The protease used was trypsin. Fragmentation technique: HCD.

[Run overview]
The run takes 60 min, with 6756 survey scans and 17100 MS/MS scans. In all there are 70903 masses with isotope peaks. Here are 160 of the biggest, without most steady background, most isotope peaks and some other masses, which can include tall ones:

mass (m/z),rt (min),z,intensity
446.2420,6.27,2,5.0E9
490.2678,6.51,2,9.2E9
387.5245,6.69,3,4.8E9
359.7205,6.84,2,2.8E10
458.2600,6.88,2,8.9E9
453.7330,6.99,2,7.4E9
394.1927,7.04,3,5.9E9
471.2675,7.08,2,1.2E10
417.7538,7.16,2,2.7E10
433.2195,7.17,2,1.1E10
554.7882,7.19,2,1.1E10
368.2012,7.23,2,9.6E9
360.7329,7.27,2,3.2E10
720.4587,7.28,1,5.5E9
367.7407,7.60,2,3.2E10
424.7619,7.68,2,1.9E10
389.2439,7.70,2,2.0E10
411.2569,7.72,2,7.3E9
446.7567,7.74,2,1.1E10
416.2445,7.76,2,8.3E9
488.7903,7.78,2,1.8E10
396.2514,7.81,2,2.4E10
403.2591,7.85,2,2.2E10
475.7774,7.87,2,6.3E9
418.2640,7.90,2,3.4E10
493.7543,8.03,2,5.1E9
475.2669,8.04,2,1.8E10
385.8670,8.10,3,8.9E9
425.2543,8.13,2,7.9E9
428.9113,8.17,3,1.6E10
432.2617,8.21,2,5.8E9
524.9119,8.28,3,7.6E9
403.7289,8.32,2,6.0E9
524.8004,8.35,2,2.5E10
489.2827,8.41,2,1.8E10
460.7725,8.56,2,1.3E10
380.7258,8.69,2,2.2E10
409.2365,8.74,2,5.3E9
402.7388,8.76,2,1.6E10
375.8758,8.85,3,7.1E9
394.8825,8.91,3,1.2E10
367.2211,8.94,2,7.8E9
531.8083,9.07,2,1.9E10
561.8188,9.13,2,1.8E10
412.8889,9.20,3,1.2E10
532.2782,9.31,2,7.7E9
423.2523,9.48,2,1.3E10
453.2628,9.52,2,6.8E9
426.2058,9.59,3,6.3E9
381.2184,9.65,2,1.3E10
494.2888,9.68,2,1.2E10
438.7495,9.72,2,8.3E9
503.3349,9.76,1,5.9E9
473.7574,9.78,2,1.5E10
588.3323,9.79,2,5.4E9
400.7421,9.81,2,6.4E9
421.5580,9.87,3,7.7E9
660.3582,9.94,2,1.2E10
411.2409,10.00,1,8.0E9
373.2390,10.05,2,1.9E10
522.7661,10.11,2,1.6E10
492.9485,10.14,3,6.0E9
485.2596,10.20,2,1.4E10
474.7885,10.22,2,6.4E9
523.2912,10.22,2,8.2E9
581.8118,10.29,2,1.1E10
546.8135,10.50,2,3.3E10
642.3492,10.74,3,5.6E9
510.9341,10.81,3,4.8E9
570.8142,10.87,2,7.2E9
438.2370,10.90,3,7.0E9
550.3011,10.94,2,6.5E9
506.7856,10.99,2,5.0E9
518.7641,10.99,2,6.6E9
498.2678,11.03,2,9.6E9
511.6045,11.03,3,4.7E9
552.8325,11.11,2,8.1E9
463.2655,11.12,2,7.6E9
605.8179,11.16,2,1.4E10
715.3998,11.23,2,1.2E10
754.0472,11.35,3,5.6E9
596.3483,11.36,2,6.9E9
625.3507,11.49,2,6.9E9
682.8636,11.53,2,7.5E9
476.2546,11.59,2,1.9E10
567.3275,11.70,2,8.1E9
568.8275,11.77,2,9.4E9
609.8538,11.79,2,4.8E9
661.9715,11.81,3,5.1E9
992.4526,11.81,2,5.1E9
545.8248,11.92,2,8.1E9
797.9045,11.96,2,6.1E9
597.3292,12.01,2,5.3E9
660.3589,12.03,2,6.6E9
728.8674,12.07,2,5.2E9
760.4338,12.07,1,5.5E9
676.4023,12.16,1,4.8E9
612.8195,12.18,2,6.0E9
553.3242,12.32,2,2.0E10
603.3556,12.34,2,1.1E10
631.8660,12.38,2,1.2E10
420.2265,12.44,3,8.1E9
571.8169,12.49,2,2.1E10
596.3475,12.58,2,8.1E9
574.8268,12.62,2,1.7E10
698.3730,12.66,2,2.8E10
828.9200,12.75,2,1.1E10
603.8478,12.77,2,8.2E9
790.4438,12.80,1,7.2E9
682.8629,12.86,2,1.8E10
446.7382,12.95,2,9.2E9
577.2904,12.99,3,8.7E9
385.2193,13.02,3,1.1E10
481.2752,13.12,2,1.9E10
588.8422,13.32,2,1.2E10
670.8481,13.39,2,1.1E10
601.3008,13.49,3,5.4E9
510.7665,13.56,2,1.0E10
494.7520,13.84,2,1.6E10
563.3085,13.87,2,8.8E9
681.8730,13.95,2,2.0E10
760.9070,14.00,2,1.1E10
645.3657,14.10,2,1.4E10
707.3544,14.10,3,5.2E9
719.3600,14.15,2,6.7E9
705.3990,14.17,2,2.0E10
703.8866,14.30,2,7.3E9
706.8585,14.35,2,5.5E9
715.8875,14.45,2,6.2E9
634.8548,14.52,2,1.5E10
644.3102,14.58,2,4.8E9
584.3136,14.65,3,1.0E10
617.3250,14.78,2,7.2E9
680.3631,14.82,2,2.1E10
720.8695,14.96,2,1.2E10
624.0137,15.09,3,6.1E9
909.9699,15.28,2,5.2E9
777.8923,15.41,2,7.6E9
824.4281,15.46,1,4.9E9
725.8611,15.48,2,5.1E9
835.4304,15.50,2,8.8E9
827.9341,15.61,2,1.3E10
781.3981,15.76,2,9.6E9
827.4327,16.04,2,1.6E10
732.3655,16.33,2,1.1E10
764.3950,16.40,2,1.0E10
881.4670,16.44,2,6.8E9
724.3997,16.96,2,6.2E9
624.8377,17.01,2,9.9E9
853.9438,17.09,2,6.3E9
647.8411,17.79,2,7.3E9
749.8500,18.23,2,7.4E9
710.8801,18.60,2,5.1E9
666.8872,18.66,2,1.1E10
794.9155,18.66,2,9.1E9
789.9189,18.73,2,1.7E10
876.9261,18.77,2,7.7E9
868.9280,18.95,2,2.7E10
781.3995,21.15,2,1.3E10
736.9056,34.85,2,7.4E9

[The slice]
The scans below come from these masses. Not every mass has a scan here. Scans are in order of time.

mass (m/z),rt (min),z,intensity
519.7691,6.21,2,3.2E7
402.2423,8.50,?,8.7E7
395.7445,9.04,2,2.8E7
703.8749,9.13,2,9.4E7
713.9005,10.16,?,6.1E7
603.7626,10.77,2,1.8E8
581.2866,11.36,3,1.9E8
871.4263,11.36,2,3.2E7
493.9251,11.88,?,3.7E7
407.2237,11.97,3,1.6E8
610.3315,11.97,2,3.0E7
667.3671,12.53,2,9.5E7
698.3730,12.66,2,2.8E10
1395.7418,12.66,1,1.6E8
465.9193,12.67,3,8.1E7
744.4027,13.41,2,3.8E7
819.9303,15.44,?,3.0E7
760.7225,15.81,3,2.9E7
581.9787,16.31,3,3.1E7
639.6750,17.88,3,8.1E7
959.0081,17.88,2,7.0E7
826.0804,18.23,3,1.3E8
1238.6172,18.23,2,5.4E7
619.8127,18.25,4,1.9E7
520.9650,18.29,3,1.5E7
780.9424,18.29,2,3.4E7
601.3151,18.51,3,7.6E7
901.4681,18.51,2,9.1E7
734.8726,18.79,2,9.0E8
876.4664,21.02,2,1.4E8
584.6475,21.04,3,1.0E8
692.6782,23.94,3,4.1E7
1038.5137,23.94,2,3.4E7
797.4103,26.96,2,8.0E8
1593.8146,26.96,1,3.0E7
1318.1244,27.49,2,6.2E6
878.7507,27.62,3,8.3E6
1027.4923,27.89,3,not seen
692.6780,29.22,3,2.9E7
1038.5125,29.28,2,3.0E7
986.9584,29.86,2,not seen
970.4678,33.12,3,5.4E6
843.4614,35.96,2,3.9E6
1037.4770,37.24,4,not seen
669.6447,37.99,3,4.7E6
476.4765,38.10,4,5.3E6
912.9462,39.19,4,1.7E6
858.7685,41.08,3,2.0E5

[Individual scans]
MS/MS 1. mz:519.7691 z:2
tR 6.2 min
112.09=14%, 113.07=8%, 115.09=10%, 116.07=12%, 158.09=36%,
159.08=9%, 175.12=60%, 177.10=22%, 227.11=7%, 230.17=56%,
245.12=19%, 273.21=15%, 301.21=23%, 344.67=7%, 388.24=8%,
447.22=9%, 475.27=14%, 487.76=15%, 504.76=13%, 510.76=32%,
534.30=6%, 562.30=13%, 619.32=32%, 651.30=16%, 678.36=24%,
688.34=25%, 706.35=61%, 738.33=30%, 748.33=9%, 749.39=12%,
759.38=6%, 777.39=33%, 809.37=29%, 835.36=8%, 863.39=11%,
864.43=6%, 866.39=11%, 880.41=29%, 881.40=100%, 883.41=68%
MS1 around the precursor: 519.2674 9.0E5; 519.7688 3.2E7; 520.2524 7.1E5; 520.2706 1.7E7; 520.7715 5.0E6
Candidate sequences:
1. (tmt)-ASSSGSASR	0.99
Fragment assignments: 112.09 is immonium R-NH3 | 158.09 is y1-NH3 | 159.08 is internal SA | 175.12 is y1 | 230.17 is intact tag | 245.12 is y2-NH3 | 273.21 is a1 | 301.21 is b1 | 388.24 is b2 | 475.27 is b3 | 510.76 is parent-H2O²⁺ | 534.30 is a4 | 562.30 is b4 | 619.32 is b5 | 651.30 is y7 | 678.36 is a6 | 688.34 is b6-H2O | 706.35 is b6 | 738.33 is y8 | 749.39 is a7 | 759.38 is b7-H2O | 777.39 is b7 | 864.43 is b8

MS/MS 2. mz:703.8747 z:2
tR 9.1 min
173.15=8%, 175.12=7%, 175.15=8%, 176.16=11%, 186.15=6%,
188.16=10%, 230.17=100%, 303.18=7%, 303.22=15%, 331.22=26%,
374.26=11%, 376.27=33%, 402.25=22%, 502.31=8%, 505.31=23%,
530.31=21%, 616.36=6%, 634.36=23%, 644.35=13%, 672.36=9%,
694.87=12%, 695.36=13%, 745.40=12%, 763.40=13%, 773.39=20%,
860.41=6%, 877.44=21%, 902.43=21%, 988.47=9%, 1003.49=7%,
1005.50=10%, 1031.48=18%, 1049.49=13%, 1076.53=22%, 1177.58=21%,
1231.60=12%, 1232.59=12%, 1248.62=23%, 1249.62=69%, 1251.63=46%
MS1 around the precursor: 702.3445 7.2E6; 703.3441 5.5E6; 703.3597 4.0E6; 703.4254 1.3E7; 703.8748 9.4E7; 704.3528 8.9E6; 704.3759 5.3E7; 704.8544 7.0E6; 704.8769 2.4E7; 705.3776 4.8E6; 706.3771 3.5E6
Candidate sequences:
1. (tmt)-TAQNEEEK(tmt)	0.99
Fragment assignments: 230.17 is intact tag | 303.22 is a1 | 331.22 is b1 | 374.26 is a2 | 376.27 is y1 | 402.25 is b2 | 502.31 is a3 | 505.31 is y2 | 530.31 is b3 | 616.36 is a4 | 634.36 is y3 | 644.35 is b4 | 694.87 is parent-H2O²⁺ | 695.36 is parent-NH3²⁺ | 745.40 is a5 | 763.40 is y4 | 773.39 is b5 | 860.41 is y5-NH3 | 877.44 is y5 | 902.43 is b6 | 988.47 is y6-NH3 | 1003.49 is a7 | 1005.50 is y6 | 1031.48 is b7 | 1076.53 is y7

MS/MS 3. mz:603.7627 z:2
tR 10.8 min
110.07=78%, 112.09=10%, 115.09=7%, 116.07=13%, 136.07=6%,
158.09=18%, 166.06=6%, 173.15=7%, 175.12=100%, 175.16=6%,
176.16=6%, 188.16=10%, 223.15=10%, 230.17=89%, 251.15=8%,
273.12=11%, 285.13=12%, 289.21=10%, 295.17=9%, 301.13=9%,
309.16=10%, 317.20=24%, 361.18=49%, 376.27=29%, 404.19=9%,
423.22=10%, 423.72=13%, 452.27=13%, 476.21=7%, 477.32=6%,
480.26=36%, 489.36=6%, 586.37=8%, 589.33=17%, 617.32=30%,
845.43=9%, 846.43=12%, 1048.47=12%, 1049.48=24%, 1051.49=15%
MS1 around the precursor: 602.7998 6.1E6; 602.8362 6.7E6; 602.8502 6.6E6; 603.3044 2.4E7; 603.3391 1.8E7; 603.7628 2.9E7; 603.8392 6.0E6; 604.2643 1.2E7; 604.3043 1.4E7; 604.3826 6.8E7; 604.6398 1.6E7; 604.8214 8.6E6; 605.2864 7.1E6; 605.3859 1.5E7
Candidate sequences:
1. (tmt)-MPDDDGGDR	0.90
Fragment assignments: 112.09 is immonium R-NH3 | 158.09 is y1-NH3 | 175.12 is y1 | 230.17 is intact tag | 273.12 is y2-NH3 | 404.19 is y4

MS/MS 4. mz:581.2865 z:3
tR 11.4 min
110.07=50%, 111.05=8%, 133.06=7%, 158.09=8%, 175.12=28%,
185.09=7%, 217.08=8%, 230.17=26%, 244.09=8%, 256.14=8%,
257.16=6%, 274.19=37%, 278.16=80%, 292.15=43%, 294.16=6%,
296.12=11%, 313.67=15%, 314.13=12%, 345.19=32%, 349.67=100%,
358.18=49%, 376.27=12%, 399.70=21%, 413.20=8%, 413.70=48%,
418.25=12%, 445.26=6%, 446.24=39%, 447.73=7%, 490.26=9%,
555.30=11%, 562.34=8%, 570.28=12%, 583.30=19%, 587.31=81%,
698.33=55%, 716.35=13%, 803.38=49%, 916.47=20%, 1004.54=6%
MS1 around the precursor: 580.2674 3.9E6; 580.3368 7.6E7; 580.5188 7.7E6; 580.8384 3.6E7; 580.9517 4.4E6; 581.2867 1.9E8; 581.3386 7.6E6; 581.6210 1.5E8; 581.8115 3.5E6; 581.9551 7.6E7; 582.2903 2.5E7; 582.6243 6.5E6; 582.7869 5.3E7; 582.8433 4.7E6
Candidate sequences:
1. (tmt)-DTHDQLSEPSEVR	0.99
Fragment assignments: 110.07 is immonium H | 158.09 is y1-NH3 | 175.12 is y1 | 185.09 is internal PS | 217.08 is internal SE | 230.17 is intact tag | 244.09 is internal DQ | 257.16 is y2-NH3 | 274.19 is y2 | 292.15 is b3²⁺ | 294.16 is y5²⁺ | 296.12 is internal SEP-H2O | 314.13 is internal SEP | 345.19 is b1 | 349.67 is b4²⁺ | 413.20 is internal PSEV | 413.70 is b5²⁺ | 418.25 is a2 | 446.24 is b2 | 490.26 is y4 | 555.30 is a3 | 570.28 is y5-NH3 | 583.30 is b3 | 587.31 is y5 | 698.33 is b4 | 716.35 is y6 | 803.38 is y7 | 916.47 is y8

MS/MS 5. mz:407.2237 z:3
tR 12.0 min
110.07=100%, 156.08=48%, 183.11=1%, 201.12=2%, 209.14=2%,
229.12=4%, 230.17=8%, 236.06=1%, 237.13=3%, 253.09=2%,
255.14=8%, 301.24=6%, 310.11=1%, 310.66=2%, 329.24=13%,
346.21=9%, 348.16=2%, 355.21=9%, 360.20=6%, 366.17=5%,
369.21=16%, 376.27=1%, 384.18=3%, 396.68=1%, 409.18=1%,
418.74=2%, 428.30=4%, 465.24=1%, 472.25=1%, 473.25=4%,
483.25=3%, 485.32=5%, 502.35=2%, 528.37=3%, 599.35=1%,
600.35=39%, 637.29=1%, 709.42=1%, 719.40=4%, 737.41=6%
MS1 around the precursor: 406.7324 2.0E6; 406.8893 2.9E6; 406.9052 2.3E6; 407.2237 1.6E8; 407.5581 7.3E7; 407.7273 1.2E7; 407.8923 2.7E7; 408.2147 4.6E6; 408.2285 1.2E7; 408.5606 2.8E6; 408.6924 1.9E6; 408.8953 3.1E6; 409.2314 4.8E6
Candidate sequences:
1. (tmt)-VVGDHVEVH	0.99
Fragment assignments: 110.07 is immonium H | 156.08 is y1 | 201.12 is internal VE-CO | 229.12 is internal VE | 230.17 is intact tag | 237.13 is y2-H2O | 253.09 is internal DH | 255.14 is y2 | 301.24 is a1 | 310.11 is internal GDH | 310.66 is y5²⁺ | 329.24 is b1 | 360.20 is b5-H2O²⁺ | 366.17 is y3-H2O | 369.21 is b5²⁺ | 384.18 is y3 | 396.68 is y7²⁺ | 409.18 is internal VGDH | 418.74 is b6²⁺ | 428.30 is b2 | 465.24 is y4-H2O | 483.25 is y4 | 485.32 is b3 | 600.35 is b4 | 709.42 is a5 | 719.40 is b5-H2O | 737.41 is b5

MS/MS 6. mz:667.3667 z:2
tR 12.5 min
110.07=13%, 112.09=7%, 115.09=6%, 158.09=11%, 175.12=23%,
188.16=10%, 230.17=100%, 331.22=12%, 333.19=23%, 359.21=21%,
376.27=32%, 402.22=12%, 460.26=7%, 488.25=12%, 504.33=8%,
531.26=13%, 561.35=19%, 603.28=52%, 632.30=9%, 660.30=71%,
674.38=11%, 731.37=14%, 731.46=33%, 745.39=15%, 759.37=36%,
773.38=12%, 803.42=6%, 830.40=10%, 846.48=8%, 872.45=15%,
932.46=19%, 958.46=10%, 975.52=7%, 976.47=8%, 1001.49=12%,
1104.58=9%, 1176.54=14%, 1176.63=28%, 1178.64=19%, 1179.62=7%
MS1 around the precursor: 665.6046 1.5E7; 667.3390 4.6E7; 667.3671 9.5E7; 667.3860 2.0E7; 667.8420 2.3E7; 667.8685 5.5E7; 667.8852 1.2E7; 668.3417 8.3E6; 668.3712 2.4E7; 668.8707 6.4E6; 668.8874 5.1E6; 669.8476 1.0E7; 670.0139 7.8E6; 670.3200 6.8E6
Candidate sequences:
1. (tmt)-EEDGLGQK(tmt)	0.99
Fragment assignments: 230.17 is intact tag | 331.22 is a1 | 359.21 is b1 | 376.27 is y1 | 460.26 is a2 | 488.25 is b2 | 504.33 is y2 | 561.35 is y3 | 603.28 is b3 | 632.30 is a4 | 660.30 is b4 | 731.46 is y5 | 745.39 is a5 | 773.38 is b5 | 830.40 is b6 | 846.48 is y6 | 958.46 is b7 | 975.52 is y7

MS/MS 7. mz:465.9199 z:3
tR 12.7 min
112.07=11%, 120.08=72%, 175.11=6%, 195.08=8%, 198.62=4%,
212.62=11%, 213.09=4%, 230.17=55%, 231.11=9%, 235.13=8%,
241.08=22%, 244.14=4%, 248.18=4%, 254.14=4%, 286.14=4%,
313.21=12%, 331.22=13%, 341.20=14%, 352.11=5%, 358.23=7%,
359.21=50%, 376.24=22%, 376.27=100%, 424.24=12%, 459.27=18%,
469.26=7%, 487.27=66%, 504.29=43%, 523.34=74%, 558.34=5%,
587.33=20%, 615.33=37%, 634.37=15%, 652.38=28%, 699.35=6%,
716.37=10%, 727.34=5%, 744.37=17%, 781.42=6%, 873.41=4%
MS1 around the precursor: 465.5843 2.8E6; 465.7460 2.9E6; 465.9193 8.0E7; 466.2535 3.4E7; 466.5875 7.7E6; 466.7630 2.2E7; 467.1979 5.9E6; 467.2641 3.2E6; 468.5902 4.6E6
Candidate sequences:
1. (tmt)-EQQEEFK(tmt)	0.99
Fragment assignments: 120.08 is immonium F | 230.17 is intact tag | 331.22 is a1 | 359.21 is b1 | 376.27 is y1 | 459.27 is a2 | 469.26 is b2-H2O | 487.27 is b2 | 523.34 is y2 | 587.33 is a3 | 615.33 is b3 | 634.37 is y3-H2O | 652.38 is y3 | 716.37 is a4 | 727.34 is b4-NH3 | 744.37 is b4 | 781.42 is y4 | 873.41 is b5

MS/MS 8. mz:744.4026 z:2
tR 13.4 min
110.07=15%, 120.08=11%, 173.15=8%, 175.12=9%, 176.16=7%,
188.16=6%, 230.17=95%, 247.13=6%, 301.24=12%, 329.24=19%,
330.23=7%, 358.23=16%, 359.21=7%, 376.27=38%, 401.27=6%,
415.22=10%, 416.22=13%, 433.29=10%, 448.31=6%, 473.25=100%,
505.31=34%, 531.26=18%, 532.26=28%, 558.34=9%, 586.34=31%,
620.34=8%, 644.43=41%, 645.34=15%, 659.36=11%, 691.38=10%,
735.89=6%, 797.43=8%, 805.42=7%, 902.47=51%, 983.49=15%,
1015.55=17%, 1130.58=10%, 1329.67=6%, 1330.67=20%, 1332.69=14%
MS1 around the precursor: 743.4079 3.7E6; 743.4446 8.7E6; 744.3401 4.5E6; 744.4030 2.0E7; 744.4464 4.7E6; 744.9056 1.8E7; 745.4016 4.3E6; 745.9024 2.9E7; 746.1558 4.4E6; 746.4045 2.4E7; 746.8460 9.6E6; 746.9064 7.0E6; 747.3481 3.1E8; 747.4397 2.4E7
Candidate sequences:
1. (tmt)-QDLPNADEK(tmt)	0.99
Fragment assignments: 230.17 is intact tag | 330.23 is a1 | 358.23 is b1 | 376.27 is y1 | 473.25 is b2 | 505.31 is y2 | 558.34 is a3 | 586.34 is b3 | 620.34 is y3 | 691.38 is y4 | 735.89 is parent-NH3²⁺ | 797.43 is b5 | 805.42 is y5 | 902.47 is y6 | 983.49 is b7 | 1015.55 is y7 | 1130.58 is y8

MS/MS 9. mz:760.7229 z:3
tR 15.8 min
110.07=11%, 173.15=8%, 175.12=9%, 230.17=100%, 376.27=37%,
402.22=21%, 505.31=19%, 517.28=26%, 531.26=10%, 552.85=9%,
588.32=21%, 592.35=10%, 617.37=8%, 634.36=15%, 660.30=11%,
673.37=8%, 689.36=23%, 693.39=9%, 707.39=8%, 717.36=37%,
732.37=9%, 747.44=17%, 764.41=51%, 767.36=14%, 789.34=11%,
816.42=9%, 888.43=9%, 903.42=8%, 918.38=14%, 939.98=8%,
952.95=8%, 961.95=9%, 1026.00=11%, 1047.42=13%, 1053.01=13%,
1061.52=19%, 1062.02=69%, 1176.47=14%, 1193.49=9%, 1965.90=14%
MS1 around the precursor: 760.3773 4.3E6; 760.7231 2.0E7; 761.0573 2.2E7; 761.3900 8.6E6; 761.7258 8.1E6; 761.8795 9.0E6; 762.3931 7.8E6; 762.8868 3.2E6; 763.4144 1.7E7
Candidate sequences:
1. (tmt)-GDEEEEEEK(tmt)LEEK(tmt)	0.99
Fragment assignments: 230.17 is intact tag | 376.27 is y1 | 402.22 is b2 | 505.31 is y2 | 531.26 is b3 | 552.85 is y5²⁺ | 617.37 is y6²⁺ | 634.36 is y3 | 660.30 is b4 | 747.44 is y4 | 767.36 is b9²⁺ | 789.34 is b5 | 888.43 is b11²⁺ | 918.38 is b6 | 939.98 is y11²⁺ | 952.95 is b12²⁺ | 1047.42 is b7 | 1176.47 is b8

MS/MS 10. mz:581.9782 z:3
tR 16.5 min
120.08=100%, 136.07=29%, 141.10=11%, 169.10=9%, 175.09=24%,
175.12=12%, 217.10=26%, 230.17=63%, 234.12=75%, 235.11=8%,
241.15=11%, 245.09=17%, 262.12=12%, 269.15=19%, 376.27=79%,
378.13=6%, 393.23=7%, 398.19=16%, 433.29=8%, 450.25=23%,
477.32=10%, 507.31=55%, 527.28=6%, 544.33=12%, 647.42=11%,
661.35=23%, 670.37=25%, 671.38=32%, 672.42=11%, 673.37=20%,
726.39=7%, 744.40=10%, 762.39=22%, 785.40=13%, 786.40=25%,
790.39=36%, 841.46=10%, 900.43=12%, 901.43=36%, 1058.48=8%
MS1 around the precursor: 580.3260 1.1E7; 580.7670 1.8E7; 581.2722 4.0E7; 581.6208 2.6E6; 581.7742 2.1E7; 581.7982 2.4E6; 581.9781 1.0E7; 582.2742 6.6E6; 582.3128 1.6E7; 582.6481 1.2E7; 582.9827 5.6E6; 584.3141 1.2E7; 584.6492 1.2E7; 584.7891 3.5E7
Candidate sequences:
1. (tmt)-YGPNELPAEE(-h2o)GK(tmt)	0.55
2. (tmt)-YGPNELPAE(-h2o)EGK(tmt)	0.35
Fragment assignments under the best match: 136.07 is immonium Y | 230.17 is intact tag | 376.27 is y1 | 393.23 is b1 | 433.29 is y2 | 450.25 is b2 | 544.33 is y3 | 661.35 is b4 | 673.37 is y4 | 726.39 is y5-H2O | 744.40 is y5 | 762.39 is a5 | 790.39 is b5 | 841.46 is y6

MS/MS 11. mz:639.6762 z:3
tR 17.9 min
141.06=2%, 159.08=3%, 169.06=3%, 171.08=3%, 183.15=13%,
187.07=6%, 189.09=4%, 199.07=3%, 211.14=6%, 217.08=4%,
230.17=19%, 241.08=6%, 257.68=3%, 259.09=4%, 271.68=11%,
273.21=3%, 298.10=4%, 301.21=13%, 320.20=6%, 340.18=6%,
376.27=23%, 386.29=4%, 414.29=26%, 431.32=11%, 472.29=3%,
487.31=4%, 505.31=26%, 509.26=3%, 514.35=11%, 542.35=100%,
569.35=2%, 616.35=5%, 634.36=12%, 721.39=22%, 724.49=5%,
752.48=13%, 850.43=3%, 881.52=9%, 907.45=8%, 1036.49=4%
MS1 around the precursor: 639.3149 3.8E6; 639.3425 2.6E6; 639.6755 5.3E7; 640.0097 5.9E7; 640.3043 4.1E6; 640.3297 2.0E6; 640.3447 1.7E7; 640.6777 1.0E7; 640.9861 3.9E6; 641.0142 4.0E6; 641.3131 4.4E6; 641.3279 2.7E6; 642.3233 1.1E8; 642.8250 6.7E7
Candidate sequences:
1. (tmt)-ALQPLEEGESEEK(tmt)	0.99
Fragment assignments: 159.08 is internal EG-CO | 169.06 is internal EG-H2O | 183.15 is internal PL-CO | 187.07 is internal EG | 189.09 is internal ES-CO | 199.07 is internal ES-H2O | 211.14 is internal PL | 217.08 is internal ES | 230.17 is intact tag | 241.08 is internal EE-H2O | 259.09 is internal EE | 273.21 is a1 | 301.21 is b1 | 340.18 is internal PLE | 376.27 is y1 | 386.29 is a2 | 414.29 is b2 | 487.31 is y2-H2O | 505.31 is y2 | 514.35 is a3 | 542.35 is b3 | 616.35 is y3-H2O | 634.36 is y3 | 721.39 is y4 | 724.49 is a5 | 752.48 is b5 | 850.43 is y5 | 881.52 is b6 | 907.45 is y6 | 1036.49 is y7

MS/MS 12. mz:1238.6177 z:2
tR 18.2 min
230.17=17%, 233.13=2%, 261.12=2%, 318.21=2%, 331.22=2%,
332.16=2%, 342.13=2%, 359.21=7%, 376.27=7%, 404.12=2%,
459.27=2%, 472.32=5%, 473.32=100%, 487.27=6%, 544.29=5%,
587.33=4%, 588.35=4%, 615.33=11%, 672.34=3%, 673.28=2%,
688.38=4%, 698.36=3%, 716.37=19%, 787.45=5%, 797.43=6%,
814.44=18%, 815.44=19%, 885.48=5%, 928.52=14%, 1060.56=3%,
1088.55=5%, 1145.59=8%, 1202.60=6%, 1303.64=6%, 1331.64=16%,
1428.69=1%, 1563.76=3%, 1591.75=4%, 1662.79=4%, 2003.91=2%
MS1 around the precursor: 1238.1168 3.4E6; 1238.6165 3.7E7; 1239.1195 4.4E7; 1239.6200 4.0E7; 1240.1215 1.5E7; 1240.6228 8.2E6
Candidate sequences:
1. (tmt)-EQGATVLC(cam)GGEPYAPEDPK(tmt)	0.99
Fragment assignments: 230.17 is intact tag | 233.13 is internal PY-CO | 261.12 is internal PY | 331.22 is a1 | 332.16 is internal PYA | 342.13 is internal PED | 359.21 is b1 | 376.27 is y1 | 404.12 is internal C(cam)GGE | 459.27 is a2 | 473.32 is y2 | 487.27 is b2 | 544.29 is b3 | 587.33 is a4 | 588.35 is y3 | 615.33 is b4 | 673.28 is internal PYAPED | 688.38 is a5 | 698.36 is b5-H2O | 716.37 is b5 | 787.45 is a6 | 797.43 is b6-H2O | 814.44 is y5 | 815.44 is b6 | 885.48 is y6 | 928.52 is b7 | 1060.56 is a8 | 1088.55 is b8 | 1202.60 is b10 | 1303.64 is a11 | 1331.64 is b11 | 1428.69 is b12 | 1563.76 is a13 | 1591.75 is b13 | 1662.79 is b14 | 2003.91 is b17

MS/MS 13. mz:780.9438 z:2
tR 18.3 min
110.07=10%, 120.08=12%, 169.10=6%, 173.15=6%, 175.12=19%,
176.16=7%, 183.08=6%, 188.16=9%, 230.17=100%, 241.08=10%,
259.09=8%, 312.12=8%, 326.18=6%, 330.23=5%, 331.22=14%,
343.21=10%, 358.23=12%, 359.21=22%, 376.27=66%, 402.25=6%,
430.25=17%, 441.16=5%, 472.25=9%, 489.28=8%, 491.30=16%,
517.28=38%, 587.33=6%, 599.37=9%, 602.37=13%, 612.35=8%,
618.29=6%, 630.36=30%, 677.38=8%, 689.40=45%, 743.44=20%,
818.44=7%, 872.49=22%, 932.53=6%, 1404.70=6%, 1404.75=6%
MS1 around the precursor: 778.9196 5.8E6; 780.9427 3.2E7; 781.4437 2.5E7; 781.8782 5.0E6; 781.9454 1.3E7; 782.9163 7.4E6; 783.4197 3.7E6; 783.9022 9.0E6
Candidate sequences:
1. (tmt)-EASLLEPTDK(tmt)	0.99
Fragment assignments: 230.17 is intact tag | 331.22 is a1 | 359.21 is b1 | 376.27 is y1 | 402.25 is a2 | 430.25 is b2 | 489.28 is a3 | 491.30 is y2 | 517.28 is b3 | 602.37 is a4 | 612.35 is b4-H2O | 630.36 is b4 | 689.40 is y4 | 743.44 is b5 | 818.44 is y5 | 872.49 is b6

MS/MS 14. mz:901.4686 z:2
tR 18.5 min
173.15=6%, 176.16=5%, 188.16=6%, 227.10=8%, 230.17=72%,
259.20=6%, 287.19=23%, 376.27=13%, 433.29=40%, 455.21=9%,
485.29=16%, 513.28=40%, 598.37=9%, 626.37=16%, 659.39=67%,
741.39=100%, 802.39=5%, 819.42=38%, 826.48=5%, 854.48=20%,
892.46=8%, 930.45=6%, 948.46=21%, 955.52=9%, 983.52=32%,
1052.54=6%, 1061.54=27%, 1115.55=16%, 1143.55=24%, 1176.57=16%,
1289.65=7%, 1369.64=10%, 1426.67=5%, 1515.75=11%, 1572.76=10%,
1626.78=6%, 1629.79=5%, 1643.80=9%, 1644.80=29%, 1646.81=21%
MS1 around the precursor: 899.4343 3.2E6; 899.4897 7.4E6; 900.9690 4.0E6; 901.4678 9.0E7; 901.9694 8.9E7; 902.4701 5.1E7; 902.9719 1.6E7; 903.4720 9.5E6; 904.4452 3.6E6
Candidate sequences:
1. (tmt)-GPEIDIEC(cam)PEGK(tmt)	0.99
Fragment assignments: 227.10 is internal PE | 230.17 is intact tag | 259.20 is a1 | 287.19 is b1 | 376.27 is y1 | 433.29 is y2 | 455.21 is internal PEID | 485.29 is a3 | 513.28 is b3 | 598.37 is a4 | 626.37 is b4 | 659.39 is y4 | 741.39 is b5 | 802.39 is y5-NH3 | 819.42 is y5 | 826.48 is a6 | 854.48 is b6 | 892.46 is parent-H2O²⁺ | 930.45 is y6-H2O | 948.46 is y6 | 955.52 is a7 | 983.52 is b7 | 1061.54 is y7 | 1115.55 is a8 | 1143.55 is b8 | 1176.57 is y8 | 1289.65 is y9 | 1369.64 is b10 | 1426.67 is b11 | 1515.75 is y11

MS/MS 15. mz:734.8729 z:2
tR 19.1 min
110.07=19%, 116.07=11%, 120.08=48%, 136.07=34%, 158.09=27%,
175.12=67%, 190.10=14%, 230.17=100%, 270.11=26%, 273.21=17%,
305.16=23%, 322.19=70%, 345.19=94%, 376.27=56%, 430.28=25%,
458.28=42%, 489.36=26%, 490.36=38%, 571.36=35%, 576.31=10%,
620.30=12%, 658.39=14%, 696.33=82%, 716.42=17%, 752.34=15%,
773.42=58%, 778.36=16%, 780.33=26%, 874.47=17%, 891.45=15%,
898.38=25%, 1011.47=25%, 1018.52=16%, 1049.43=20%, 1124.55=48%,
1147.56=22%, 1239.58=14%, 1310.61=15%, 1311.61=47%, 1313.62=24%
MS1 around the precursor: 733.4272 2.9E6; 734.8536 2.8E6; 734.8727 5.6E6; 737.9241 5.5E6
Candidate sequences:
1. (tmt)-DIISDTSGEFR	0.99
Fragment assignments: 120.08 is immonium F | 158.09 is y1-NH3 | 175.12 is y1 | 230.17 is intact tag | 305.16 is y2-NH3 | 322.19 is y2 | 345.19 is b1 | 430.28 is a2 | 458.28 is b2 | 571.36 is b3 | 658.39 is b4 | 696.33 is y6 | 773.42 is b5 | 874.47 is b6 | 898.38 is y8 | 1011.47 is y9 | 1018.52 is b8 | 1124.55 is y10 | 1147.56 is b9

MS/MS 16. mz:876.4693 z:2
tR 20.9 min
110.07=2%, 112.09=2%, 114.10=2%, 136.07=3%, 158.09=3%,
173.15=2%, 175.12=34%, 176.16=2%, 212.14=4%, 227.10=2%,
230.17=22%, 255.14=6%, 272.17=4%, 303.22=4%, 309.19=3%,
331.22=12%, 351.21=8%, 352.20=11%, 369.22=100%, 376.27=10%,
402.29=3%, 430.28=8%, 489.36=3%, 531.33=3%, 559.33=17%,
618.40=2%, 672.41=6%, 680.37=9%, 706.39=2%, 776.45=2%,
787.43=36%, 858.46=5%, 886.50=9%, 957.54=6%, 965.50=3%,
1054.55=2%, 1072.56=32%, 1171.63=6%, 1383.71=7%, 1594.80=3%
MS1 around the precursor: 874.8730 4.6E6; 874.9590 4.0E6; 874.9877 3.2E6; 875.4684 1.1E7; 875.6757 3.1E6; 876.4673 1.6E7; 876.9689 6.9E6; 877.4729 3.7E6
Candidate sequences:
1. (tmt)-TVELDVADVPDPPR	0.99
Fragment assignments: 112.09 is immonium R-NH3 | 158.09 is y1-NH3 | 175.12 is y1 | 230.17 is intact tag | 255.14 is y2-NH3 | 272.17 is y2 | 303.22 is a1 | 331.22 is b1 | 351.21 is y3-H2O | 352.20 is y3-NH3 | 369.22 is y3 | 402.29 is a2 | 430.28 is b2 | 531.33 is a3 | 559.33 is b3 | 672.41 is b4 | 680.37 is y6 | 787.43 is b5 | 886.50 is b6 | 957.54 is b7 | 965.50 is y9 | 1054.55 is b8-H2O | 1072.56 is b8 | 1171.63 is b9 | 1383.71 is b11

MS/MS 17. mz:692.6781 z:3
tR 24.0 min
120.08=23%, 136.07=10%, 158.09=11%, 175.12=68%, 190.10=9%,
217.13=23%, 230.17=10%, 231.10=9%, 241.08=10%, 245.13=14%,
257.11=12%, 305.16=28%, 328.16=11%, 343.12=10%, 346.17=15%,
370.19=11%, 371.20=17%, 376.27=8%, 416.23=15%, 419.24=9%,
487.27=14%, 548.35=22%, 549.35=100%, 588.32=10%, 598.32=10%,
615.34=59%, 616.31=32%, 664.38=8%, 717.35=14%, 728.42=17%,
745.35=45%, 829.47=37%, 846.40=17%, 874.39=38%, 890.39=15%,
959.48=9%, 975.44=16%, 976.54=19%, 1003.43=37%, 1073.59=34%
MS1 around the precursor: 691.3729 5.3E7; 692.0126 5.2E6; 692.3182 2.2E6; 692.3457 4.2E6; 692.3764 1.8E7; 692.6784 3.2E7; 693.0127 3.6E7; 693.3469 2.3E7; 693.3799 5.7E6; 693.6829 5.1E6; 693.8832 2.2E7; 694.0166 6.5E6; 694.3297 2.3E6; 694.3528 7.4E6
Candidate sequences:
1. (tmt)-GEAEEEEPFTLPLTER	0.99
Fragment assignments: 120.08 is immonium F | 158.09 is y1-NH3 | 175.12 is y1 | 217.13 is internal PF-CO | 230.17 is intact tag | 231.10 is internal TE | 245.13 is internal PF | 328.16 is internal PFT-H2O | 346.17 is internal PFT | 416.23 is b2 | 487.27 is b3 | 588.32 is a4 | 598.32 is y5-NH3 | 615.34 is y5 | 616.31 is b4 | 717.35 is a5 | 728.42 is y6 | 745.35 is b5 | 829.47 is y7 | 846.40 is a6 | 874.39 is b6 | 975.44 is a7 | 976.54 is y8 | 1003.43 is b7 | 1073.59 is y9

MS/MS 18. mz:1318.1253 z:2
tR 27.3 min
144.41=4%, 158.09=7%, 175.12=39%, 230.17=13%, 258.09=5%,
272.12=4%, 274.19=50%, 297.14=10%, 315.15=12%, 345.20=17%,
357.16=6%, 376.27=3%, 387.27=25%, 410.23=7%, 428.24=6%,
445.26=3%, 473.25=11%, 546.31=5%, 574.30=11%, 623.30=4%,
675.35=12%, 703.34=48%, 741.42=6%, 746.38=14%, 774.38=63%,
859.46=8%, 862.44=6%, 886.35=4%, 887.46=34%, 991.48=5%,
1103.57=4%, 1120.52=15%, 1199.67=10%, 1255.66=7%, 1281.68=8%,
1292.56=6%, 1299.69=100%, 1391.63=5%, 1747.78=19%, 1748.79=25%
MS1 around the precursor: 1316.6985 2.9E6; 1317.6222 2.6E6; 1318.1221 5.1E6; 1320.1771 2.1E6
Candidate sequences:
1. (tmt)-DQTEAIPC(cam)VVGDEEVWTSDVR as its M+1 isotope	0.99
Fragment assignments: 158.09 is y1-NH3 | 175.12 is y1 | 230.17 is intact tag | 258.09 is internal PC(cam) | 272.12 is internal VGD | 274.19 is y2 | 345.20 is b1 | 357.16 is internal PC(cam)V | 445.26 is a2 | 473.25 is b2 | 546.31 is a3 | 574.30 is b3 | 675.35 is a4 | 703.34 is b4 | 746.38 is a5 | 774.38 is b5 | 859.46 is a6 | 862.44 is y7 | 887.46 is b6 | 991.48 is y8 | 1120.52 is y9 | 1292.56 is y11 | 1391.63 is y12 | 1747.78 is y15 | 1748.79 is y15 isotope

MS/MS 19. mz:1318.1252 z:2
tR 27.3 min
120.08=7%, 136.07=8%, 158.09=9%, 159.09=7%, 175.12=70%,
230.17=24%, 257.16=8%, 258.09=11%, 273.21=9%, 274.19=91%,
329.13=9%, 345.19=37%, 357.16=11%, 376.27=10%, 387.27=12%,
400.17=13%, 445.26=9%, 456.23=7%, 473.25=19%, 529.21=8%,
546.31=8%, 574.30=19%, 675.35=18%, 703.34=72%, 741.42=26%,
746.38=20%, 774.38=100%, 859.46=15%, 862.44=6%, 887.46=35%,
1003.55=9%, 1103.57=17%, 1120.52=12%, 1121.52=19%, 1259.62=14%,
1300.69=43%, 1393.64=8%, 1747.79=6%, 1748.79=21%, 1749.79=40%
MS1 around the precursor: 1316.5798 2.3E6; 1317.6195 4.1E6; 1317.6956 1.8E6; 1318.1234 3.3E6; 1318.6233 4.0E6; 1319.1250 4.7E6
Candidate sequences:
1. (tmt)-DQTEAIPC(cam)VVGDEEVWTSDVR as its M+1 isotope	0.99
Fragment assignments: 158.09 is y1-NH3 | 159.09 is immonium W | 175.12 is y1 | 230.17 is intact tag | 257.16 is y2-NH3 | 258.09 is internal PC(cam) | 274.19 is y2 | 345.19 is b1 | 357.16 is internal PC(cam)V | 445.26 is a2 | 456.23 is b2-NH3 | 473.25 is b2 | 546.31 is a3 | 574.30 is b3 | 675.35 is a4 | 703.34 is b4 | 746.38 is a5 | 774.38 is b5 | 859.46 is a6 | 862.44 is y7 | 887.46 is b6 | 1120.52 is y9 | 1121.52 is y9 isotope | 1747.79 is y15 | 1748.79 is y15 isotope | 1749.79 is y15 2nd isotope

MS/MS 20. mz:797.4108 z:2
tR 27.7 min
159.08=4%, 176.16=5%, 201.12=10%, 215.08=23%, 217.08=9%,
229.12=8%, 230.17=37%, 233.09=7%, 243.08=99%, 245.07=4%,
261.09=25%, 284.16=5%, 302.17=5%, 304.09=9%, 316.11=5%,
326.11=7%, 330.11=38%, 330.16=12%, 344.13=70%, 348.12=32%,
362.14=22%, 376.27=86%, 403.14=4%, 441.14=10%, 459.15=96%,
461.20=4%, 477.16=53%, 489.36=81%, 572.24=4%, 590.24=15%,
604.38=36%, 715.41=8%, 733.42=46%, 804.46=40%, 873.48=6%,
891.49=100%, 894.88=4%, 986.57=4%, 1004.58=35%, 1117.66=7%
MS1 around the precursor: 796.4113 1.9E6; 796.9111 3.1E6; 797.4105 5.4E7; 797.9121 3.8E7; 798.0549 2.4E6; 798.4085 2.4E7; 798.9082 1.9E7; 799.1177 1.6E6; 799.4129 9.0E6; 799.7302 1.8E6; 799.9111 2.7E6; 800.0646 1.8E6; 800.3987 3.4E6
Candidate sequences:
1. (ac)-SMTDLLSAEDIK(tmt)	0.99
Fragment assignments: 159.08 is internal SA | 201.12 is internal LS | 217.08 is internal TD | 229.12 is internal DL | 230.17 is intact tag | 233.09 is a2 | 243.08 is b2-H2O | 245.07 is internal ED | 261.09 is b2 | 316.11 is internal AED | 330.11 is internal MTD-H2O | 330.16 is internal TDL | 344.13 is b3-H2O | 348.12 is internal MTD | 362.14 is b3 | 376.27 is y1 | 403.14 is internal SAED | 459.15 is b4-H2O | 461.20 is internal MTDL | 477.16 is b4 | 489.36 is y2 | 572.24 is b5-H2O | 590.24 is b5 | 604.38 is y3 | 715.41 is y4-H2O | 733.42 is y4 | 804.46 is y5 | 873.48 is y6-H2O | 891.49 is y6 | 986.57 is y7-H2O | 1004.58 is y7 | 1117.66 is y8

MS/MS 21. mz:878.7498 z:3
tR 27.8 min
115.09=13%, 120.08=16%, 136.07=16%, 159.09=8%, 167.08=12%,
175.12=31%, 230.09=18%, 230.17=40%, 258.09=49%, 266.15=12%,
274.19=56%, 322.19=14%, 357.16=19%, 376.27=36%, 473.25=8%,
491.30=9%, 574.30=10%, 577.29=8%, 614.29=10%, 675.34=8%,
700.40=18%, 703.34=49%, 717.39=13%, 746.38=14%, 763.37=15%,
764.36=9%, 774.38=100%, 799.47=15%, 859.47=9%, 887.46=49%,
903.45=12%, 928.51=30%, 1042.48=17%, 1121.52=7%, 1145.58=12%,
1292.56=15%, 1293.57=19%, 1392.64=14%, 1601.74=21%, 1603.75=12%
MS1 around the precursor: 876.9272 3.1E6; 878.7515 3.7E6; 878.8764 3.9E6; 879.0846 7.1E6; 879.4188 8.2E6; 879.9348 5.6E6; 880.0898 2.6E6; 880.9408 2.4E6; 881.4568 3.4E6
Candidate sequences:
1. (tmt)-DQTEAIPC(cam)VVGDEEVWTSDVR	0.99
Fragment assignments: 159.09 is immonium W | 175.12 is y1 | 230.09 is internal PC(cam)-CO | 230.17 is intact tag | 258.09 is internal PC(cam) | 274.19 is y2 | 357.16 is internal PC(cam)V | 473.25 is b2 | 574.30 is b3 | 577.29 is y5 | 675.34 is a4 | 703.34 is b4 | 746.38 is a5 | 763.37 is y6 | 774.38 is b5 | 859.47 is a6 | 887.46 is b6 | 1292.56 is y11 | 1293.57 is y11 isotope

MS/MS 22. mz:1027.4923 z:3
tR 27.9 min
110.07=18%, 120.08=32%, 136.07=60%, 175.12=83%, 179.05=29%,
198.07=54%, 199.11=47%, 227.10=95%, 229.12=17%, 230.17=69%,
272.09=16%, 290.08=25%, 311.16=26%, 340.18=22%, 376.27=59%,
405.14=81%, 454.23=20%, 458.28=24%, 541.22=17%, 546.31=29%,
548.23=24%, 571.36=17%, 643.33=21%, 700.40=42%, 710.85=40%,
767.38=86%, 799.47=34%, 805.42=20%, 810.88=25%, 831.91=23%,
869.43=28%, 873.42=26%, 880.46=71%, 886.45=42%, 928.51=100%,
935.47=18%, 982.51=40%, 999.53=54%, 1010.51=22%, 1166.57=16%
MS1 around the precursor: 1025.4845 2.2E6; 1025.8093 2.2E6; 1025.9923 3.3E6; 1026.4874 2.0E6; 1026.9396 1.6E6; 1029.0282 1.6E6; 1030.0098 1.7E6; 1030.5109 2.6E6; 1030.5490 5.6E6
Candidate sequences:
1. (tmt)-DGIHDIPEDAQLETAENSSVIVIPEC(cam)	0.60
Fragment assignments: 110.07 is immonium H | 179.05 is y1 | 230.17 is intact tag | 290.08 is y2-H2O | 340.18 is internal IPE | 405.14 is y3 | 541.22 is internal PEDAQ | 710.85 is b11²⁺ | 767.38 is b5 | 831.91 is b13²⁺ | 873.42 is b14-H2O²⁺ | 880.46 is b6

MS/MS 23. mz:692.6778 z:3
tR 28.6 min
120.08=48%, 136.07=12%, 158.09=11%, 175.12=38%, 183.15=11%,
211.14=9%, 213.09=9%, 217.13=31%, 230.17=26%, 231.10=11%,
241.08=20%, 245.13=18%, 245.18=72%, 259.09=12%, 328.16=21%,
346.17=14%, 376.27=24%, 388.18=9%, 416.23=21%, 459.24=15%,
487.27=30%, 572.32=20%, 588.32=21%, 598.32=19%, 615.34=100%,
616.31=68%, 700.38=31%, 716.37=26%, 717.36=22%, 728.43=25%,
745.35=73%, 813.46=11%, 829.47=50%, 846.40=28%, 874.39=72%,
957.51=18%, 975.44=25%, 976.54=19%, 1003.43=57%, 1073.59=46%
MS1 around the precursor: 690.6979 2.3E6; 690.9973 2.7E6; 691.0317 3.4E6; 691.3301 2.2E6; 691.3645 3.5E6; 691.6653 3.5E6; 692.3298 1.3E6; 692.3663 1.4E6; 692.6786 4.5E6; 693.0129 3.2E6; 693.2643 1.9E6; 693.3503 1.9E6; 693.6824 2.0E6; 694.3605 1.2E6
The same precursor as scan 17, but 5 min later. Recurring here: that scan's b6, b7, y1, y5, y6, y7, y8 and y9.
Candidate sequences:
1. (tmt)-GEAEEEEPFTLPLTER	0.99
Fragment assignments: 120.08 is immonium F | 158.09 is y1-NH3 | 175.12 is y1 | 183.15 is internal LP-CO | 211.14 is internal LP | 213.09 is internal TE-H2O | 217.13 is internal PF-CO | 230.17 is intact tag | 231.10 is internal TE | 241.08 is internal EE-H2O | 245.13 is internal PF | 259.09 is internal EE | 328.16 is internal PFT-H2O | 346.17 is internal PFT | 388.18 is y3-NH3 | 416.23 is b2 | 487.27 is b3 | 588.32 is a4 | 598.32 is y5-NH3 | 615.34 is y5 | 616.31 is b4 | 717.36 is a5 | 728.43 is y6 | 745.35 is b5 | 829.47 is y7 | 846.40 is a6 | 874.39 is b6 | 975.44 is a7 | 976.54 is y8 | 1003.43 is b7 | 1073.59 is y9

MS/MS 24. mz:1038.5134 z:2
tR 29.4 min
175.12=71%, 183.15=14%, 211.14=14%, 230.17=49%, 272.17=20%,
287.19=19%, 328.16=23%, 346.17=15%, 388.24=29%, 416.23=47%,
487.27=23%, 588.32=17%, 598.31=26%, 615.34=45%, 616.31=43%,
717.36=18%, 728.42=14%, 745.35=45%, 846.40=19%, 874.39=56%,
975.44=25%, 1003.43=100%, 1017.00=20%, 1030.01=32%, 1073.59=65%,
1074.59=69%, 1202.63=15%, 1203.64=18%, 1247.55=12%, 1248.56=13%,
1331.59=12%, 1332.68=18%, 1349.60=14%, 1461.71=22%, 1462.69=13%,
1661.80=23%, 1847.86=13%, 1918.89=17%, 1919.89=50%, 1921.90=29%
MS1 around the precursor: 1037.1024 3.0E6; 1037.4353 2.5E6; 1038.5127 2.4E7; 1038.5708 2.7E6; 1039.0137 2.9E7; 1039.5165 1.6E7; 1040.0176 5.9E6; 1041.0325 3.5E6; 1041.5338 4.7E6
The same neutral mass as scan 17, in a different charge state, but 5 min later. The peaks in common include that scan's b4, b5, b6, b7, y1, y5, y6 and y9.
Candidate sequences:
1. (tmt)-GEAEEEEPFTLPLTER	0.99
Fragment assignments: 175.12 is y1 | 183.15 is internal LP-CO | 211.14 is internal LP | 230.17 is intact tag | 287.19 is b1 | 328.16 is internal PFT-H2O | 346.17 is internal PFT | 388.24 is a2 | 416.23 is b2 | 487.27 is b3 | 588.32 is a4 | 598.31 is y5-NH3 | 615.34 is y5 | 616.31 is b4 | 717.36 is a5 | 728.42 is y6 | 745.35 is b5 | 846.40 is a6 | 874.39 is b6 | 975.44 is a7 | 1003.43 is b7 | 1030.01 is parent-NH3²⁺ | 1073.59 is y9 | 1074.59 is y9 isotope | 1202.63 is y10 | 1203.64 is y10 isotope | 1247.55 is b9 | 1248.56 is b9 isotope

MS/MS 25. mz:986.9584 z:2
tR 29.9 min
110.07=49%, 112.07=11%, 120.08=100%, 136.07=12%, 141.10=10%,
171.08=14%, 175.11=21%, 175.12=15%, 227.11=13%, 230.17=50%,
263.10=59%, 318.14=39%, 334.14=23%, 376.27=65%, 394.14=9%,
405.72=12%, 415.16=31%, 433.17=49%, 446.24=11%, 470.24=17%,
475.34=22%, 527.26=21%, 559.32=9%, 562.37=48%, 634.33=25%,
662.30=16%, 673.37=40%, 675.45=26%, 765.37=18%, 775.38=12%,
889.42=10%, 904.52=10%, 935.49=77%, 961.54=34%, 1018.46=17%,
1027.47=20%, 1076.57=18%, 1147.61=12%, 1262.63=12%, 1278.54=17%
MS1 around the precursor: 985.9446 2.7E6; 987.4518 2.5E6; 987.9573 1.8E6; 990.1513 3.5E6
Candidate sequences:
1. (tmt)-MEGDLNEMEIQLNHA	0.75
Fragment assignments: 110.07 is immonium H | 227.11 is y2 | 230.17 is intact tag | 662.30 is b4 | 775.38 is b5 | 889.42 is b6 | 1018.46 is b7 | 1278.54 is b9

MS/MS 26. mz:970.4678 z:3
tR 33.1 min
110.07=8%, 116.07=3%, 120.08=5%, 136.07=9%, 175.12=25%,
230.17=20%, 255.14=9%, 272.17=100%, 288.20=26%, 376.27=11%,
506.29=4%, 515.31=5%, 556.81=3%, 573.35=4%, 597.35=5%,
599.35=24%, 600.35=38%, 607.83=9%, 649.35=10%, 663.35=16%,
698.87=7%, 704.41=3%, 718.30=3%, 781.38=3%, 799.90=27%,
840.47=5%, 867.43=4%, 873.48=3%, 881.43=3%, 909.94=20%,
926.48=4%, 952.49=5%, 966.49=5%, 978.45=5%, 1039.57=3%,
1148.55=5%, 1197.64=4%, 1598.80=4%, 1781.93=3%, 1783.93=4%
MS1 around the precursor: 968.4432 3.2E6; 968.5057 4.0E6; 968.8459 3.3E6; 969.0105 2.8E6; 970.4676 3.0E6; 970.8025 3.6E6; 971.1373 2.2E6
Candidate sequences:
1. (tmt)-ERVPEAQTGQASDYGLFLSDEDPR	0.99
Fragment assignments: 120.08 is immonium F | 136.07 is immonium Y | 175.12 is y1 | 230.17 is intact tag | 255.14 is y2-NH3 | 272.17 is y2 | 515.31 is b2 | 597.35 is b3-NH3 | 663.35 is b10²⁺ | 698.87 is b11²⁺ | 718.30 is y6 | 799.90 is b13²⁺ | 840.47 is b5 | 881.43 is b14²⁺ | 909.94 is b15²⁺ | 966.49 is b16²⁺ | 978.45 is y8 | 1039.57 is b7 | 1148.55 is y10 | 1197.64 is b9 | 1598.80 is b13

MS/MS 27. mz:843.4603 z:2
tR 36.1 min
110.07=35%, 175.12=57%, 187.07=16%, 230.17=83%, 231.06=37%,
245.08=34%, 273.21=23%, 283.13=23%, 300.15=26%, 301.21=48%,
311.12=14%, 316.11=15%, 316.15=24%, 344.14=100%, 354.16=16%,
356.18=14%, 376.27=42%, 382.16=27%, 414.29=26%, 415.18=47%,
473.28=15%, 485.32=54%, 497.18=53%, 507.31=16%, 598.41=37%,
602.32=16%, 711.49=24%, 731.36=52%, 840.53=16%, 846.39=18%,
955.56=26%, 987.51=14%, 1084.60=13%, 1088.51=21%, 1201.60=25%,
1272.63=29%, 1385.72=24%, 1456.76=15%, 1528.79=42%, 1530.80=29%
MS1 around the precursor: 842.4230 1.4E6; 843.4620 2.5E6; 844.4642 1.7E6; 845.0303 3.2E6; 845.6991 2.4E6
Candidate sequences:
1. (tmt)-ALALLEDEEQAVR	0.99
Fragment assignments: 175.12 is y1 | 230.17 is intact tag | 245.08 is internal ED | 273.21 is a1 | 301.21 is b1 | 414.29 is b2 | 473.28 is y4 | 485.32 is b3 | 598.41 is b4 | 602.32 is y5 | 711.49 is b5 | 731.36 is y6 | 840.53 is b6 | 846.39 is y7 | 955.56 is b7 | 1084.60 is b8 | 1088.51 is y9 | 1201.60 is y10 | 1272.63 is y11 | 1385.72 is y12

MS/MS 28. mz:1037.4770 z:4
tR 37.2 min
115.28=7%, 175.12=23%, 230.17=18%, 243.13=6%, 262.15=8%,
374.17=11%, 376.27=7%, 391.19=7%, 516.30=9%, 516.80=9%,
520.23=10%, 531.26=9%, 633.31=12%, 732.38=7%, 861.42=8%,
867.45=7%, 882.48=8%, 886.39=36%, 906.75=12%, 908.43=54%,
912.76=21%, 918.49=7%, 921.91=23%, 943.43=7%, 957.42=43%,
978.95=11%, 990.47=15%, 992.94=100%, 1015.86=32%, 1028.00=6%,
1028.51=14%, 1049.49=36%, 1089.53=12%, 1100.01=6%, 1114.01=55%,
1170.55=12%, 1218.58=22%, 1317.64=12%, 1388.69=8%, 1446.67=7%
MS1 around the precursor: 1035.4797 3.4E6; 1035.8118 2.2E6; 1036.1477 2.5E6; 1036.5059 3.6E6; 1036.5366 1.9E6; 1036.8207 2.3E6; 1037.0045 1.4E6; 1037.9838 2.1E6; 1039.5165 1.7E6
Candidate sequences:
1. (tmt)-EGDELGEGERPEEDAAAIELSSDEAVEVEEVIEESR as its M+1 isotope	0.99
Fragment assignments: 175.12 is y1 | 230.17 is intact tag | 243.13 is internal EL | 262.15 is y2 | 374.17 is y3-NH3 | 391.19 is y3 | 520.23 is y4 | 531.26 is b3 | 633.31 is y5 | 732.38 is y6 | 861.42 is y7 | 886.39 is b14²⁺ | 921.91 is b15²⁺ | 957.42 is b16²⁺ | 990.47 is y8 | 992.94 is b17²⁺ | 1049.49 is b18²⁺ | 1089.53 is y9 | 1114.01 is b19²⁺ | 1170.55 is b20²⁺ | 1218.58 is y10 | 1317.64 is y11 | 1388.69 is y12

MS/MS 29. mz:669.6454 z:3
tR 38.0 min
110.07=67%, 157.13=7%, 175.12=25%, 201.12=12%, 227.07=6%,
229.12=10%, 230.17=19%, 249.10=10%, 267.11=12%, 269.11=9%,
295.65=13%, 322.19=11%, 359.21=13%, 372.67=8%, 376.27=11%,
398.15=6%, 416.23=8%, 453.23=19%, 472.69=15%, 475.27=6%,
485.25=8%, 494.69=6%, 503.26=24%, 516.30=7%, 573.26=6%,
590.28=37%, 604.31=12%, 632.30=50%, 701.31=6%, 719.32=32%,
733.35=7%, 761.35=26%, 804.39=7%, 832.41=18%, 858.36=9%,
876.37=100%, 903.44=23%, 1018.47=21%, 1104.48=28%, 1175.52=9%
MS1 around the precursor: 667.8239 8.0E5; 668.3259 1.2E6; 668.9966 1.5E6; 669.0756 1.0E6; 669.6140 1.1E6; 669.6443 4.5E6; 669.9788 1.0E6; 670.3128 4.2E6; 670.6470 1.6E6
Candidate sequences:
1. (tmt)-EGSEEDLDALEHMFR	0.99
Fragment assignments: 110.07 is immonium H | 175.12 is y1 | 201.12 is internal DL-CO | 229.12 is internal DL | 230.17 is intact tag | 249.10 is internal EH-H2O | 267.11 is internal EH | 269.11 is internal HM | 295.65 is y4²⁺ | 322.19 is y2 | 359.21 is b1 | 398.15 is internal EHM | 416.23 is b2 | 453.23 is y3 | 475.27 is a3 | 485.25 is b3-H2O | 503.26 is b3 | 573.26 is y4-NH3 | 590.28 is y4 | 604.31 is a4 | 632.30 is b4 | 701.31 is y5-H2O | 719.32 is y5 | 733.35 is a5 | 761.35 is b5 | 832.41 is y6 | 858.36 is b6-H2O | 876.37 is b6 | 903.44 is y7 | 1018.47 is y8 | 1104.48 is b8 | 1175.52 is b9

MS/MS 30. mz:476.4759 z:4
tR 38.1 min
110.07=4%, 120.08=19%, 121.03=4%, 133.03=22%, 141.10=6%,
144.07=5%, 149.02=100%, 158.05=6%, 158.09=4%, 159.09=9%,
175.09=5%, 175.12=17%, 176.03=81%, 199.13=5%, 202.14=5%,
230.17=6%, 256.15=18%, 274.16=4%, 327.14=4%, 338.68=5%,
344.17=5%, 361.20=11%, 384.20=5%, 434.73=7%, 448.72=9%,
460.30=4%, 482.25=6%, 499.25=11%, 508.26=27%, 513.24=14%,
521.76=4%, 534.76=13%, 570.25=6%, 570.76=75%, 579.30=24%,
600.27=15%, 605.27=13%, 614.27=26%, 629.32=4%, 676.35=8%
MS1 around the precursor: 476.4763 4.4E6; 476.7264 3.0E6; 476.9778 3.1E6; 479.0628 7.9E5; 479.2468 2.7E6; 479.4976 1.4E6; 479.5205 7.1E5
Candidate sequences:
1. (tmt)-HDREEEDSPAFWR	0.99
Fragment assignments: 110.07 is immonium H | 120.08 is immonium F | 158.09 is y1-NH3 | 159.09 is immonium W | 175.12 is y1 | 230.17 is intact tag | 338.68 is y5²⁺ | 344.17 is y2-NH3 | 361.20 is y2 | 384.20 is b4²⁺ | 448.72 is b5²⁺ | 482.25 is b2 | 508.26 is y3 | 513.24 is b6²⁺ | 570.76 is b7²⁺ | 579.30 is y4 | 605.27 is b8-H2O²⁺ | 614.27 is b8²⁺ | 676.35 is y5

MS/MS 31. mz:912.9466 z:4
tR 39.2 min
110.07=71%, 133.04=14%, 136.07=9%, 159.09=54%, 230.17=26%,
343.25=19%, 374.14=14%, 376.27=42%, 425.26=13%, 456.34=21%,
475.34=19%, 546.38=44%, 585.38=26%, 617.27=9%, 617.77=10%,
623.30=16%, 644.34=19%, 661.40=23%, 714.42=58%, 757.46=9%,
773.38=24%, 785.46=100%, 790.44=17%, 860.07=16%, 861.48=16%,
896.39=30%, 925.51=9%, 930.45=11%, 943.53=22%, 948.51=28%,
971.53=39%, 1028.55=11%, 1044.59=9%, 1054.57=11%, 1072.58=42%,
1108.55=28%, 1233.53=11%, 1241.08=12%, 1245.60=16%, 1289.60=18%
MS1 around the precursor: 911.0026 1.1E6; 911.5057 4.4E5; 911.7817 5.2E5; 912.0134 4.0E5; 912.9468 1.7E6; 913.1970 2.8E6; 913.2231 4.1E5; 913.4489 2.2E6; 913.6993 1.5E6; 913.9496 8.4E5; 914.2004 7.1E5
Candidate sequences:
1. (tmt)-LIEEAWTPPAEGEHSLEGEVHC(cam)SAEDAVK(tmt)	0.99
Fragment assignments: 110.07 is immonium H | 133.04 is immonium C(cam) | 159.09 is immonium W | 230.17 is intact tag | 343.25 is b1 | 376.27 is y1 | 456.34 is b2 | 475.34 is y2 | 546.38 is y3 | 585.38 is b3 | 623.30 is y9²⁺ | 661.40 is y4 | 714.42 is b4 | 757.46 is a5 | 785.46 is b5 | 790.44 is y5 | 861.48 is y6 | 930.45 is y15²⁺ | 943.53 is a6 | 948.51 is y7 | 971.53 is b6 | 1044.59 is a7 | 1054.57 is b7-H2O | 1072.58 is b7 | 1108.55 is y8 | 1245.60 is y9

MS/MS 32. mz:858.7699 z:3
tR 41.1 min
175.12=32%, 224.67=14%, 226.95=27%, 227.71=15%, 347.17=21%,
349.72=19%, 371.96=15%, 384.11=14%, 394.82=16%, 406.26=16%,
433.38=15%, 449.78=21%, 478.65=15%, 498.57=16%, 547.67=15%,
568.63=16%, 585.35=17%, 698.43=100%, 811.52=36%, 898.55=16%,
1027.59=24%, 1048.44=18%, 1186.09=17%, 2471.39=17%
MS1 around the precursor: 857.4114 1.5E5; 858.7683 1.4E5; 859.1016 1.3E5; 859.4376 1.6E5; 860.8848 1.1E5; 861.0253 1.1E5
Candidate sequences:
1. (tmt)-INQLISETEAVVTNELEDGDR	0.90
Fragment assignments: 175.12 is y1 | 347.17 is y3 | 585.35 is b3 | 698.43 is b4 | 811.52 is b5 | 898.55 is b6 | 1027.59 is b7 | 1048.44 is y9

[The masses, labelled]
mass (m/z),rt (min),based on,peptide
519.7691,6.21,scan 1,(tmt)-ASSSGSASR
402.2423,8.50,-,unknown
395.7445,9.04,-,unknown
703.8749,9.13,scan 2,(tmt)-TAQNEEEK(tmt)
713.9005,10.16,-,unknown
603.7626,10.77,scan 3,(tmt)-MPDDDGGDR
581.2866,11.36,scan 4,(tmt)-DTHDQLSEPSEVR
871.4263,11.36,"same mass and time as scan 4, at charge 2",(tmt)-DTHDQLSEPSEVR
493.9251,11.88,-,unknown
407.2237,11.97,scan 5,(tmt)-VVGDHVEVH
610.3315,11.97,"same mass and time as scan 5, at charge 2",(tmt)-VVGDHVEVH
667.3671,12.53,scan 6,(tmt)-EEDGLGQK(tmt)
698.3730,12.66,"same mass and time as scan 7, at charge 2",(tmt)-EQQEEFK(tmt)
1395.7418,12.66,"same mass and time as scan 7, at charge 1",(tmt)-EQQEEFK(tmt)
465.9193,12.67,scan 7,(tmt)-EQQEEFK(tmt)
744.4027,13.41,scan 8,(tmt)-QDLPNADEK(tmt)
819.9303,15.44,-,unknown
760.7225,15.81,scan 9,(tmt)-GDEEEEEEK(tmt)LEEK(tmt)
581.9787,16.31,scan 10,(tmt)-YGPNELPAEE(-h2o)GK(tmt) (site uncertain)
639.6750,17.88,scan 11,(tmt)-ALQPLEEGESEEK(tmt)
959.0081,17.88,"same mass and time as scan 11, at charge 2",(tmt)-ALQPLEEGESEEK(tmt)
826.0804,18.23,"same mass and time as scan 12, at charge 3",(tmt)-EQGATVLC(cam)GGEPYAPEDPK(tmt)
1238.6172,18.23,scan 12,(tmt)-EQGATVLC(cam)GGEPYAPEDPK(tmt)
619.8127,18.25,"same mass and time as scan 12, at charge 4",(tmt)-EQGATVLC(cam)GGEPYAPEDPK(tmt)
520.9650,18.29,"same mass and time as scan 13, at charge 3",(tmt)-EASLLEPTDK(tmt)
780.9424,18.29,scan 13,(tmt)-EASLLEPTDK(tmt)
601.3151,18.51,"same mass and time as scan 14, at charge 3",(tmt)-GPEIDIEC(cam)PEGK(tmt)
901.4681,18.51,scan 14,(tmt)-GPEIDIEC(cam)PEGK(tmt)
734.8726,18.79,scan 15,(tmt)-DIISDTSGEFR
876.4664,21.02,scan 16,(tmt)-TVELDVADVPDPPR
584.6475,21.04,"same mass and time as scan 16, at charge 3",(tmt)-TVELDVADVPDPPR
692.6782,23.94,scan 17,(tmt)-GEAEEEEPFTLPLTER
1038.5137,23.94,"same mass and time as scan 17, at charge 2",(tmt)-GEAEEEEPFTLPLTER
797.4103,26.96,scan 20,(ac)-SMTDLLSAEDIK(tmt)
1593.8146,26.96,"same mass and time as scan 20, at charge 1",(ac)-SMTDLLSAEDIK(tmt)
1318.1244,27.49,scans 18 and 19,(tmt)-DQTEAIPC(cam)VVGDEEVWTSDVR as its M+1 isotope
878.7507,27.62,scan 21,(tmt)-DQTEAIPC(cam)VVGDEEVWTSDVR
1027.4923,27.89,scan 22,(tmt)-DGIHDIPEDAQLETAENSSVIVIPEC(cam) (uncertain)
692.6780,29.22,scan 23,(tmt)-GEAEEEEPFTLPLTER
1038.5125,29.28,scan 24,(tmt)-GEAEEEEPFTLPLTER
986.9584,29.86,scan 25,(tmt)-MEGDLNEMEIQLNHA (uncertain)
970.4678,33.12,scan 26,(tmt)-ERVPEAQTGQASDYGLFLSDEDPR
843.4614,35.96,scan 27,(tmt)-ALALLEDEEQAVR
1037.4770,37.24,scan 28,(tmt)-EGDELGEGERPEEDAAAIELSSDEAVEVEEVIEESR as its M+1 isotope
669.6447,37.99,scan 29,(tmt)-EGSEEDLDALEHMFR
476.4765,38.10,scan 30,(tmt)-HDREEEDSPAFWR
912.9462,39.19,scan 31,(tmt)-LIEEAWTPPAEGEHSLEGEVHC(cam)SAEDAVK(tmt)
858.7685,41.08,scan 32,(tmt)-INQLISETEAVVTNELEDGDR